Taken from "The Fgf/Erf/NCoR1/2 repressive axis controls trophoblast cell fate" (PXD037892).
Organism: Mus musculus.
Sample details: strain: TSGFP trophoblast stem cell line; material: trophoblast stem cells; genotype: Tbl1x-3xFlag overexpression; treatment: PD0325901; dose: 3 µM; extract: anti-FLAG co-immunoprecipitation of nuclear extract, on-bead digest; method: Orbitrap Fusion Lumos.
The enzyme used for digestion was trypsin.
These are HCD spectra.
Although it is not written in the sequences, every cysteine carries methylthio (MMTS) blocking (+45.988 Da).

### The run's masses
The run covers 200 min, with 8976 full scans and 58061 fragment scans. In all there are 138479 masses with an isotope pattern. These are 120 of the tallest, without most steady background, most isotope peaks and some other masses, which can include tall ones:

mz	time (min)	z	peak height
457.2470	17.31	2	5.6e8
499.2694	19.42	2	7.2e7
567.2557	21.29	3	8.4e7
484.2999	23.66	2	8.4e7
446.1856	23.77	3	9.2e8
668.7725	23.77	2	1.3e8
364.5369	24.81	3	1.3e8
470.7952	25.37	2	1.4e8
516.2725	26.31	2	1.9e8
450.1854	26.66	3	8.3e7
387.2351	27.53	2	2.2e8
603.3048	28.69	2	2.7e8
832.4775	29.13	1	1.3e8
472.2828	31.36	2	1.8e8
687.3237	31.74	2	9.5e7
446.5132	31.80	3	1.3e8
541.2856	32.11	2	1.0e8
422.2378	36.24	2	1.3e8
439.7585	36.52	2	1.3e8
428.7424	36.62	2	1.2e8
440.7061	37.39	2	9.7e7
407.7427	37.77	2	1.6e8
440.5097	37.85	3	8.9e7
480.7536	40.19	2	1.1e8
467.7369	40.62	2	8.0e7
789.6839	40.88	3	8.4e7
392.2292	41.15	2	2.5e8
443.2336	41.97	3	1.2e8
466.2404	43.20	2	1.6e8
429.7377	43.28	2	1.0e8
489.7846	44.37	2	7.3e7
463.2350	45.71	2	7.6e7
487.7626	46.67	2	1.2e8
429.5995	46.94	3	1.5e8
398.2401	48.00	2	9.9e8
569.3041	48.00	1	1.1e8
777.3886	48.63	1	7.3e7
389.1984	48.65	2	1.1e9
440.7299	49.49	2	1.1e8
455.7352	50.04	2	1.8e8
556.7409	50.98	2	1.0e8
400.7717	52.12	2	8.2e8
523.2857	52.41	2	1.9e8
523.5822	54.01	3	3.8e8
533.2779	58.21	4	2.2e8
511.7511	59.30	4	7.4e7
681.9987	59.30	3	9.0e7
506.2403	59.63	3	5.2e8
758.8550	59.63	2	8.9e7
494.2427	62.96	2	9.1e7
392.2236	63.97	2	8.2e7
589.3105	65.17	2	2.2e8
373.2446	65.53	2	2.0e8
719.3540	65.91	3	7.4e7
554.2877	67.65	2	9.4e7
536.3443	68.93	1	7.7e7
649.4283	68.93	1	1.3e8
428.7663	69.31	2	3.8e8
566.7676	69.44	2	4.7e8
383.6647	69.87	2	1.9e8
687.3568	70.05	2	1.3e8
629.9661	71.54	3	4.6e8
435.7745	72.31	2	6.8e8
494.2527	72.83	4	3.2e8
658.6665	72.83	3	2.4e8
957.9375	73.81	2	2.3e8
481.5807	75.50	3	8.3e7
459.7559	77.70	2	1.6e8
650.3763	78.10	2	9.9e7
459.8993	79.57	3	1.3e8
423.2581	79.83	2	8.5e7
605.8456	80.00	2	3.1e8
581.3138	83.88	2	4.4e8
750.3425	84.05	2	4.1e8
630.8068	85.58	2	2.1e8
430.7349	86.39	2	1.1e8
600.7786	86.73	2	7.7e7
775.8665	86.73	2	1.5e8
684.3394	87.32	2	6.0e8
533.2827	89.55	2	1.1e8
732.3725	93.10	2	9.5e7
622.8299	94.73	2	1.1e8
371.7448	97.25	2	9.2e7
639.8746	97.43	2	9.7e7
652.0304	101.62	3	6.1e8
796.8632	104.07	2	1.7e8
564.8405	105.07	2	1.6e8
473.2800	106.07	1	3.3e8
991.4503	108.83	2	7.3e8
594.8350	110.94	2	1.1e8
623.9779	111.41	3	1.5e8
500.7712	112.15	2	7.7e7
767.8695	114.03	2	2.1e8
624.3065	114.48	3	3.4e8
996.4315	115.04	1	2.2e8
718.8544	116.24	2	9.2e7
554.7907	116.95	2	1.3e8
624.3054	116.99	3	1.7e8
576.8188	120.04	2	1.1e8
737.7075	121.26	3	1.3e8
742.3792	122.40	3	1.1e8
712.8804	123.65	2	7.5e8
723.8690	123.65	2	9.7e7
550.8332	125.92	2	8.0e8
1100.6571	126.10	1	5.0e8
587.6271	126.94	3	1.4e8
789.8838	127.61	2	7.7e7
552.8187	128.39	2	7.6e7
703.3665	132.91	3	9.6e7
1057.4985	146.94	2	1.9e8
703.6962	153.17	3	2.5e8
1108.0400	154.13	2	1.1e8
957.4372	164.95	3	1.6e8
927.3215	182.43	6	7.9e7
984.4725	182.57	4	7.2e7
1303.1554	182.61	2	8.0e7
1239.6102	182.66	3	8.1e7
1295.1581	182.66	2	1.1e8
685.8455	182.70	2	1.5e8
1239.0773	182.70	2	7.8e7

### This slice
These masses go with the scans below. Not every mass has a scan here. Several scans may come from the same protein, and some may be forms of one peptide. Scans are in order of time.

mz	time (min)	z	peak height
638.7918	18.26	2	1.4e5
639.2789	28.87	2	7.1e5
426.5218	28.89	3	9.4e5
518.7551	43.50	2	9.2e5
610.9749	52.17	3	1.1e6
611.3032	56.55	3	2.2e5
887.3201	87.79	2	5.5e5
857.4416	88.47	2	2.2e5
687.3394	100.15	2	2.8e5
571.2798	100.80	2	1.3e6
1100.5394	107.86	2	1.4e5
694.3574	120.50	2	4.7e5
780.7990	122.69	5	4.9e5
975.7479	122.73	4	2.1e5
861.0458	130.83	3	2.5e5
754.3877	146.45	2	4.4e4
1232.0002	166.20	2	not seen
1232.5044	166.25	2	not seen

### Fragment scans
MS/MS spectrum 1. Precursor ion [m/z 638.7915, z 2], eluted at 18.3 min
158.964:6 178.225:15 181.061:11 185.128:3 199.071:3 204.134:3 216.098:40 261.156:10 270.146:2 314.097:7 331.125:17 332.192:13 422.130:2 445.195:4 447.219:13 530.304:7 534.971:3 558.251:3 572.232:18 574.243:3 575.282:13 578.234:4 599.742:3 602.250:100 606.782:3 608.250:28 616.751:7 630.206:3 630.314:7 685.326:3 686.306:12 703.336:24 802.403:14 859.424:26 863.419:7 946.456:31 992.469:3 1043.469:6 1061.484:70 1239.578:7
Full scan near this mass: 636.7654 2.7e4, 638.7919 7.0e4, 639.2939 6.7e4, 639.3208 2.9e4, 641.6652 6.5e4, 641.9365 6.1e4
Fragment annotation: b2-NH3 = 199.071, y2 = 204.134, b2 = 216.098, y3 = 261.156, b3-NH3 = 314.097, b3 = 331.125, y4 = 332.192, y5 = 447.219, y6-NH3 = 558.251, b6 = 574.243, y6 = 575.282, y7-H2O = 685.326, y7-NH3 = 686.306, y7 = 703.336, y8 = 802.403, y9 = 859.424, y10 = 946.456, y11-H2O = 1043.469, y11 = 1061.484
Candidate sequences:
#1 SQDSGVQQDAGGK, 99%

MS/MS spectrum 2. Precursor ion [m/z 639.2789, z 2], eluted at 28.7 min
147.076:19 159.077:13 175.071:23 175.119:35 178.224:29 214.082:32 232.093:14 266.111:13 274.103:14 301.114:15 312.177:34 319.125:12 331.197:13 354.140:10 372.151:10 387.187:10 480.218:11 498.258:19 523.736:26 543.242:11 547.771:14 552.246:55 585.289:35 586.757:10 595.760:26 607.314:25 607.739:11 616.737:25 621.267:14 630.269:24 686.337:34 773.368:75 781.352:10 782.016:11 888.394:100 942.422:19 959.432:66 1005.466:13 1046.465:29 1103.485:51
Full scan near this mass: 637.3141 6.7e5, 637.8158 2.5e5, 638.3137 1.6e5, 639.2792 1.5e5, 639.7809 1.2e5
Fragment annotation: a2 = 147.076, internal SA = 159.077, b2 = 175.071, y1 = 175.119, b3-H2O = 214.082, b3 = 232.093, internal SAD = 274.103, b4-H2O = 301.114, y2 = 312.177, b4 = 319.125, b5-H2O = 372.151, y6^2 = 387.187, y8^2 = 480.218, y3 = 498.258, y9^2 = 523.736, y10-H2O^2 = 543.242, y10^2 = 552.246, y4 = 585.289, y11-H2O^2 = 586.757, y11^2 = 595.760, precursor-H2O^2 = 630.269, y5 = 686.337, y6 = 773.368, y7 = 888.394, y8 = 959.432, y9 = 1046.465, y10 = 1103.485
Candidate sequences:
#1 SSGSADSTSWHR, 99%

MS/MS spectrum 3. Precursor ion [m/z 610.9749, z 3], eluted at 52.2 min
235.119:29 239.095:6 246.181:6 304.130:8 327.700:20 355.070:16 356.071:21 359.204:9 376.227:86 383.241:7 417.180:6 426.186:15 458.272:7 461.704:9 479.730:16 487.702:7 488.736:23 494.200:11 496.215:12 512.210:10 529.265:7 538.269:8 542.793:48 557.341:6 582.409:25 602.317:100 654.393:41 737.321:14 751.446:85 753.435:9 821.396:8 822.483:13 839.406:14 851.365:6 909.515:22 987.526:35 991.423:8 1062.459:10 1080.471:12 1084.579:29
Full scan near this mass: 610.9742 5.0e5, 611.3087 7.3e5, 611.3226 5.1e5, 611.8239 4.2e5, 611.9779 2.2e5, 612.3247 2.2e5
Fragment annotation: y6^2 = 327.700, y3 = 359.204, y7^2 = 376.227, b8-H2O^2 = 417.180, b8^2 = 426.186, y4 = 458.272, b9^2 = 461.704, b5-H2O = 494.200, b10-H2O^2 = 496.215, b5 = 512.210, y5 = 557.341, y6 = 654.393, b7 = 737.321, y7 = 751.446, y8 = 822.483, b8 = 851.365, y9 = 909.515, b10-H2O = 991.423, b11-H2O = 1062.459, b11 = 1080.471
Candidate sequences:
#1 ESHSAPQNASAPPVVPSR, 99%
Further peaks fit a co-eluting peptide: HPGSFDVVHVK [z=2] - b2 = 235.119, y2 = 246.181, y3 = 383.241, b8 = 839.406, y9 = 987.526, y10 = 1084.579

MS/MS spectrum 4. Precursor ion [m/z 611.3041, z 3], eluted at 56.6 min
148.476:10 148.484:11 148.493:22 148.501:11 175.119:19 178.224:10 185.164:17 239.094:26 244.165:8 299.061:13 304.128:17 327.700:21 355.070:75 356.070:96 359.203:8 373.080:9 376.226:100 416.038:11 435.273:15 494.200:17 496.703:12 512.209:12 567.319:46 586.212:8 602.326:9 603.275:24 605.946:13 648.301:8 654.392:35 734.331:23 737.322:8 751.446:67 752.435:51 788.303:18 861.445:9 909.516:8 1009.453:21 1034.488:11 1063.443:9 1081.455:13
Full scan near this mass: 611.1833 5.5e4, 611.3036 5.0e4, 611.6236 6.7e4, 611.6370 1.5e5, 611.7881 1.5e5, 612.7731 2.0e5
Relative to scan 3, the neutral mass is about 0.99 Da heavier. Shared peaks include scan 3's b5, b7, y3, y6, y6^2, y7, y7^2 and y9. Shifted by that mass: scan 3's b11 to 1081.455.
Fragment annotation: y1 = 175.119, y6^2 = 327.700, y3 = 359.203, y7^2 = 376.226, b5-H2O = 494.200, b10-H2O^2 = 496.703, b5 = 512.209, y6 = 654.392, b7 = 737.322, y7 = 751.446, y9 = 909.516, b11-H2O = 1063.443, b11 = 1081.455
Candidate sequences:
#1 ESHSAPQN[Deamidated]ASAPPVVPSR, 85%

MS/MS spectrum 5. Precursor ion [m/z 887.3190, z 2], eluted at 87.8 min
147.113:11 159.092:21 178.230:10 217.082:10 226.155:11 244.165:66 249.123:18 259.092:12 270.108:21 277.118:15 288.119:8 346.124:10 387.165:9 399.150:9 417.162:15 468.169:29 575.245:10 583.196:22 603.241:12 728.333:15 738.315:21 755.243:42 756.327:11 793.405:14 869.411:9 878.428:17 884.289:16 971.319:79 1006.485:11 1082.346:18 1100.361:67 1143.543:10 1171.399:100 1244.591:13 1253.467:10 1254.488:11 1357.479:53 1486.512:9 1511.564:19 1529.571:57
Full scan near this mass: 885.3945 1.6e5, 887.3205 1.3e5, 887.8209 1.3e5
Fragment annotation: imm(W) = 159.092, internal SE = 217.082, internal EE = 259.092, b3-H2O = 270.108, b3 = 288.119, internal SEE = 346.124, internal EWA = 387.165, b4-H2O = 399.150, b4 = 417.162, y4 = 468.169, a5 = 575.245, y5 = 583.196, b5 = 603.241, y7 = 755.243, y8 = 884.289, y9 = 971.319, y10-H2O = 1082.346, y10 = 1100.361, y11 = 1171.399, y12 = 1357.479, y13 = 1486.512
Candidate sequences:
#1 ASEEWAESEGDDSCGR, 99%

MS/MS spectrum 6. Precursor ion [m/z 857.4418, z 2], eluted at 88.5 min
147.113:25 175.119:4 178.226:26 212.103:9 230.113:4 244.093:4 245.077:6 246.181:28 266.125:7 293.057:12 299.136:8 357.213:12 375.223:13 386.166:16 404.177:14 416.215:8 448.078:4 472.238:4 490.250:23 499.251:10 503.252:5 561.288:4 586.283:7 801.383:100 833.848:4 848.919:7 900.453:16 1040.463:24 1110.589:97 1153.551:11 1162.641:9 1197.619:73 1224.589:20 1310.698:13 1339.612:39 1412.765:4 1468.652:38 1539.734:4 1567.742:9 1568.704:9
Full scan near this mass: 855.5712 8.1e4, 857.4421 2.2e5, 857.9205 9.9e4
Fragment annotation: y1 = 175.119, internal PN = 212.103, internal QT = 230.113, internal PNS = 299.136, b4-H2O = 386.166, b4 = 404.177, b5-H2O = 499.251, y5 = 503.252, b6-H2O = 586.283, y8 = 801.383, precursor-NH3^2 = 848.919, y9 = 900.453, y11 = 1110.589, y12 = 1197.619, y13 = 1310.698
Candidate sequences:
#1 SSQTLSPLVPNSGPSSR, 90%

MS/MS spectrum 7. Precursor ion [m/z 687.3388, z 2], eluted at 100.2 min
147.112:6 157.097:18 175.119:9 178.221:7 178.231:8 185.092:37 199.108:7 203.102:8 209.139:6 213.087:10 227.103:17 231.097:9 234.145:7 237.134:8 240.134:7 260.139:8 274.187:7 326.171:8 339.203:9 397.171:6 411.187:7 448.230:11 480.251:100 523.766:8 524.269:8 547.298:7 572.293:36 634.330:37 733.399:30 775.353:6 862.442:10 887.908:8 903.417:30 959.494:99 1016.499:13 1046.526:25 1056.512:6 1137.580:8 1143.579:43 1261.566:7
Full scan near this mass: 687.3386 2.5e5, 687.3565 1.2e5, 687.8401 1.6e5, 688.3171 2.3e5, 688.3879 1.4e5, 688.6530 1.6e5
Fragment annotation: internal PS-CO = 157.097, y1 = 175.119, internal PS = 185.092, internal TP = 199.108, a2 = 203.102, b2-H2O = 213.087, internal PE = 227.103, b2 = 231.097, internal PEV = 326.171, b4-H2O = 397.171, internal PSPE = 411.187, y3 = 448.230, y8^2 = 480.251, y9^2 = 523.766, y9^2 isotope = 524.269, y4 = 547.298, y10^2 = 572.293, y5 = 634.330, y6 = 733.399, y7 = 862.442, y8 = 959.494, y9 = 1046.526, y10 = 1143.579
Candidate sequences:
#1 ETPSPEVSVSWR, 99%

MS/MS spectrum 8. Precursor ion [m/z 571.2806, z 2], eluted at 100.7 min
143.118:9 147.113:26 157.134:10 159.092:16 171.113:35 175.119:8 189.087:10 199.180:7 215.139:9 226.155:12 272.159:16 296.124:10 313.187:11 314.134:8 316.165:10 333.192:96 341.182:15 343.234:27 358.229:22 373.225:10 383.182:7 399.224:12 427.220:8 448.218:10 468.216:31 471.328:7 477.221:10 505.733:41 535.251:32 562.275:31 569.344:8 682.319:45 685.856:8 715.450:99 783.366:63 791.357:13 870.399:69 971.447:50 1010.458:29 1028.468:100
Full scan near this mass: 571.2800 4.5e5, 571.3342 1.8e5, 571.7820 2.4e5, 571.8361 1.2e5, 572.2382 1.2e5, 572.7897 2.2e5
Fragment annotation: a2 = 143.118, y1 = 147.113, imm(W) = 159.092, b2 = 171.113, internal TS = 189.087, b3 = 272.159, y2-NH3 = 316.165, y2 = 333.192, b4-H2O = 341.182, y6-H2O^2 = 383.182, y3 = 448.218, y8-H2O^2 = 477.221, y9-H2O^2 = 505.733, y4 = 535.251, precursor-H2O^2 = 562.275, y5 = 682.319, y6 = 783.366, b8-H2O = 791.357, y7 = 870.399, y8 = 971.447, y9-H2O = 1010.458, y9 = 1028.468
Candidate sequences:
#1 LGTSTFSDWK, 99%

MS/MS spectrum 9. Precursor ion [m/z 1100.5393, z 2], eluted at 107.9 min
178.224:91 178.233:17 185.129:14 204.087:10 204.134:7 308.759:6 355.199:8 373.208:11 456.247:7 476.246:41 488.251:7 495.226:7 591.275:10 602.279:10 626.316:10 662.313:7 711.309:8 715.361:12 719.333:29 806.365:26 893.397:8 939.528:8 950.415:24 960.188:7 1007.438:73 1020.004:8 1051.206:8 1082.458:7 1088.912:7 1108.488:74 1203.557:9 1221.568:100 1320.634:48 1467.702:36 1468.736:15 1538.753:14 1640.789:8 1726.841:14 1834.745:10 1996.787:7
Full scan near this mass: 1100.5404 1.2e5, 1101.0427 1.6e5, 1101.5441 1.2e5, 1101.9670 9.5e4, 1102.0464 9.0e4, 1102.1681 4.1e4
Fragment annotation: b2 = 185.129, y2 = 204.134, b4-H2O = 355.199, b4 = 373.208, b5-H2O = 456.247, y5 = 476.246, y6 = 591.275, y14-H2O^2 = 602.279, y7 = 662.313, b8-H2O = 715.361, y8 = 719.333, y9 = 806.365, y10 = 893.397, y11 = 950.415, y12 = 1007.438, y13 = 1108.488, y14-H2O = 1203.557, y14 = 1221.568, y15 = 1320.634, y16 = 1467.702, b17 = 1538.753, y19 = 1726.841
Candidate sequences:
#1 AITSTSTAFVLTGGSSGADGSQGK, 99%

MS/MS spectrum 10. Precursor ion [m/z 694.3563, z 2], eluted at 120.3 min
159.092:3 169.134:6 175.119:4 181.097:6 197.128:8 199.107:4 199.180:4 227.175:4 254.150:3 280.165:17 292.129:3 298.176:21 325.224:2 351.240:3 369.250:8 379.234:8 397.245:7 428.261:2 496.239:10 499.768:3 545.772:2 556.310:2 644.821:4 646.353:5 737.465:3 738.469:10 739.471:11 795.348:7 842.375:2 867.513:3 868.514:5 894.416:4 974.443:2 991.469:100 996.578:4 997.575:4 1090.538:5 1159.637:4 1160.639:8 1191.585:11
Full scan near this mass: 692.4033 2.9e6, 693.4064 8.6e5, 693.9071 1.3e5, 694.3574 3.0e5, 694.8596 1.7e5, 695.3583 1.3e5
Fragment annotation: a2 = 169.134, y1 = 175.119, internal PT-H2O = 181.097, b2 = 197.128, internal PT = 199.107, b3-H2O = 280.165, b3 = 298.176, a4 = 369.250, b4-H2O = 379.234, b4 = 397.245, y9^2 = 496.239, y10^2 = 545.772, y12^2 = 644.821, y6 = 646.353, y7 = 795.348, y8 = 894.416, y9-NH3 = 974.443, y9 = 991.469, y10 = 1090.538, y11 = 1191.585
Candidate sequences:
#1 VPTVPVCPSSLSR, 99%

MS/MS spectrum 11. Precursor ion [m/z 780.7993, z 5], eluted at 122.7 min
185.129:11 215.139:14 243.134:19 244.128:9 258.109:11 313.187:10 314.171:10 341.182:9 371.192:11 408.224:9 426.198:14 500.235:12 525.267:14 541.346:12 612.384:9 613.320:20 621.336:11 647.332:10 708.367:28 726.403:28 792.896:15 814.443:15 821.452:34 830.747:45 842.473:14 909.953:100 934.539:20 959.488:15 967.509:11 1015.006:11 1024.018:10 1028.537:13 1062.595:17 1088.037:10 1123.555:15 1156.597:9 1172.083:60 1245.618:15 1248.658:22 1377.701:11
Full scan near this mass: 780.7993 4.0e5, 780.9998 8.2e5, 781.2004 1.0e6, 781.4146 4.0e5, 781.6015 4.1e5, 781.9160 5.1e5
Fragment annotation: a2 = 215.139, b2 = 243.134, internal SGV = 244.128, internal EQ = 258.109, b3 = 314.171, internal PSGV = 341.182, b4 = 371.192, internal PAEQ = 426.198, b5 = 500.235, internal PAEQV = 525.267, y5 = 541.346, y6 = 612.384, b6 = 613.320, y12^2 = 647.332, b7 = 726.403, y15^2 = 792.896, y23^3 = 830.747, y8 = 842.473, y17^2 = 909.953, y18^2 = 959.488, b10 = 967.509, y19-NH3^2 = 1015.006, y10 = 1028.537, y20^2 = 1088.037, y21^2 = 1123.555, y11 = 1156.597, y22^2 = 1172.083, y23^2 = 1245.618
Candidate sequences:
#1 LEAGELLPSGVTSGVFPAEQVPHGPHHQADTEAPVVAR, 99%

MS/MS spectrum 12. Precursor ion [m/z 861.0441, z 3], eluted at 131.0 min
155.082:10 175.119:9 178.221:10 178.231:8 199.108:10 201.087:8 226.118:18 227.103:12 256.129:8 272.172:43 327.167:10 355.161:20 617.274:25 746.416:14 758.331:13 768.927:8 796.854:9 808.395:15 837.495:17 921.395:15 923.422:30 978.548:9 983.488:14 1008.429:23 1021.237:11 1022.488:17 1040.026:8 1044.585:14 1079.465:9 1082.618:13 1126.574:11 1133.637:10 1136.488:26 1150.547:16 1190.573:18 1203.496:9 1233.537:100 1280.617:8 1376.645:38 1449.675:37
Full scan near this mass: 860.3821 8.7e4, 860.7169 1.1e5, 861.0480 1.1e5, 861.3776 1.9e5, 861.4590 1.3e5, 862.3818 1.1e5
Fragment annotation: y1 = 175.119, b2 = 201.087, internal PGA = 226.118, y11^2 = 617.274, y6 = 758.331, y7 = 921.395, y8 = 1008.429, y9 = 1079.465, y10 = 1136.488, y11 = 1233.537
Candidate sequences:
#1 AEEETQGTSQSSLPGASYCYTGIR, 90%

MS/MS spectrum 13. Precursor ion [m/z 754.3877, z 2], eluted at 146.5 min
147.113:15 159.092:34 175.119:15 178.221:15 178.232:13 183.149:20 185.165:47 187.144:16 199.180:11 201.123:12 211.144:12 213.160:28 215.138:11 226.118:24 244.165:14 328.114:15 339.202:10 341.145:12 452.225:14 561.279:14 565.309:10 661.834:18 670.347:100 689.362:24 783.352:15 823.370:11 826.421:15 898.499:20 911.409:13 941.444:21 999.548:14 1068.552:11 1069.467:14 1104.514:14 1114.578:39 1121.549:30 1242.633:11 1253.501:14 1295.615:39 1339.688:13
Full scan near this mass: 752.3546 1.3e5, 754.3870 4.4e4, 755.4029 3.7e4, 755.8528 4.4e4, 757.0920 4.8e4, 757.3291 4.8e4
Fragment annotation: y1 = 147.113, a2 = 185.165, b2 = 213.160, y2 = 244.165, internal PLQ = 339.202, y10^2 = 561.279, y7 = 783.352, y8 = 911.409, y10-NH3 = 1104.514, y10 = 1121.549, y12 = 1295.615
Candidate sequences:
#1 IVSSPLQFCAATPK, 90%
Further peaks fit a co-eluting peptide: QNHESVQWCYDNFINYR [z=3] - y1 = 175.119, y3 = 452.225, y4 = 565.309, b7 = 823.370, y6 = 826.421, y7 = 941.444, y9 = 1253.501

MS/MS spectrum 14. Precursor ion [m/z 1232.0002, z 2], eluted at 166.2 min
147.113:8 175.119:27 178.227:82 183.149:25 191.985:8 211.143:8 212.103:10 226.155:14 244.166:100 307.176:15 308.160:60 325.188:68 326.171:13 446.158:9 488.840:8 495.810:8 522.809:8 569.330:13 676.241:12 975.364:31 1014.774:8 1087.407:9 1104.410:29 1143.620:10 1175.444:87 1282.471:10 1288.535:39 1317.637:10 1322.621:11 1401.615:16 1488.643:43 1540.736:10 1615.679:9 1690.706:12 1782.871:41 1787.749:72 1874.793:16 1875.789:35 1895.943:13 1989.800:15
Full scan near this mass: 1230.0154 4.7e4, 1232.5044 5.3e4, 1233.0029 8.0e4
Fragment annotation: y1 = 175.119, internal PI-CO = 183.149, internal PI = 211.143, b2 = 212.103, b3-H2O = 307.176, b3-NH3 = 308.160, b3 = 325.188, b6 = 676.241, b9 = 975.364, y9 = 1104.410, y10 = 1175.444, y12 = 1401.615, b14 = 1488.643, y15 = 1690.706, y16 = 1787.749, y17 = 1874.793, y17 isotope = 1875.789, y18 = 1989.800
Candidate sequences:
#1 NPICDSPSDSLLAENFSCSTDR, 99%

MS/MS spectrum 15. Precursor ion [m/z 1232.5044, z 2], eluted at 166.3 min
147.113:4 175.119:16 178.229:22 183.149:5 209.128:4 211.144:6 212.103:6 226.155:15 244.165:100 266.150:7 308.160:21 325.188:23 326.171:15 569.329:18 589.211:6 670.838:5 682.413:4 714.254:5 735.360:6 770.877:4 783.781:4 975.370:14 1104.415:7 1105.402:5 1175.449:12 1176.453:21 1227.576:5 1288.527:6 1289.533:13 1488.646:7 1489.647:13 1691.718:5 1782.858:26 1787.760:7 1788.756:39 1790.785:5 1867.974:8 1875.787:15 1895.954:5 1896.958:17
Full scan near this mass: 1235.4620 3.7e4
Fragment annotation: y1 = 175.119, b2 = 212.103, b3-NH3 = 308.160, b3 = 325.188, b5 = 589.211, y6 = 714.254, y9 = 1104.415, y11 = 1288.527, y11 isotope = 1289.533, b14 = 1488.646, b14 isotope = 1489.647, y16 = 1787.760, y16 isotope = 1788.756
Candidate sequences:
#1 NPICDSPSDSLLAENFSCSTDR with an M+1 precursor, 90%

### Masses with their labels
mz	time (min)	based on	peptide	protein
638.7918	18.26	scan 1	SQDSGVQQDAGGK	Ice1
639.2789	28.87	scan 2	SSGSADSTSWHR	Ice1
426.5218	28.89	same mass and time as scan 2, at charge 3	SSGSADSTSWHR	Ice1
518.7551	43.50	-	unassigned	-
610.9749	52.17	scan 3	ESHSAPQNASAPPVVPSR	Ice1
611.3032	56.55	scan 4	ESHSAPQN[Deamidated]ASAPPVVPSR	Ice1
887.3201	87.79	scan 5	ASEEWAESEGDDSCGR	Ice1
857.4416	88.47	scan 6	SSQTLSPLVPNSGPSSR	Ice1
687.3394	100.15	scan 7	ETPSPEVSVSWR	Ice1
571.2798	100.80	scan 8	LGTSTFSDWK	Ice1
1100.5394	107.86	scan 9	AITSTSTAFVLTGGSSGADGSQGK	Ice1
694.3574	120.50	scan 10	VPTVPVCPSSLSR	Ice1
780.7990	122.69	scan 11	LEAGELLPSGVTSGVFPAEQVPHGPHHQADTEAPVVAR	Ice1
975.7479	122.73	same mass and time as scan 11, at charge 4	LEAGELLPSGVTSGVFPAEQVPHGPHHQADTEAPVVAR	Ice1
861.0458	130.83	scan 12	AEEETQGTSQSSLPGASYCYTGIR	Ice1
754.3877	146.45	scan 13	IVSSPLQFCAATPK	Ice1
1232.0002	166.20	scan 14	NPICDSPSDSLLAENFSCSTDR	Ice1
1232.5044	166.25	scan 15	NPICDSPSDSLLAENFSCSTDR with an M+1 precursor	Ice1

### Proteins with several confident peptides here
- Scans 1, 2, 3, 4, 5, 6, 7, 8, 9, 10, 11, 12, 13, 14 and 15: 13 peptides of Little elongation complex subunit 1 (Ice1, E9Q286). These scans cover residues 681-690, 753-764, 893-926, 963-1018, 1025-1061, 1202-1217, 1611-1627, 1674-1687 and 1764-1800 of its 2241 residues.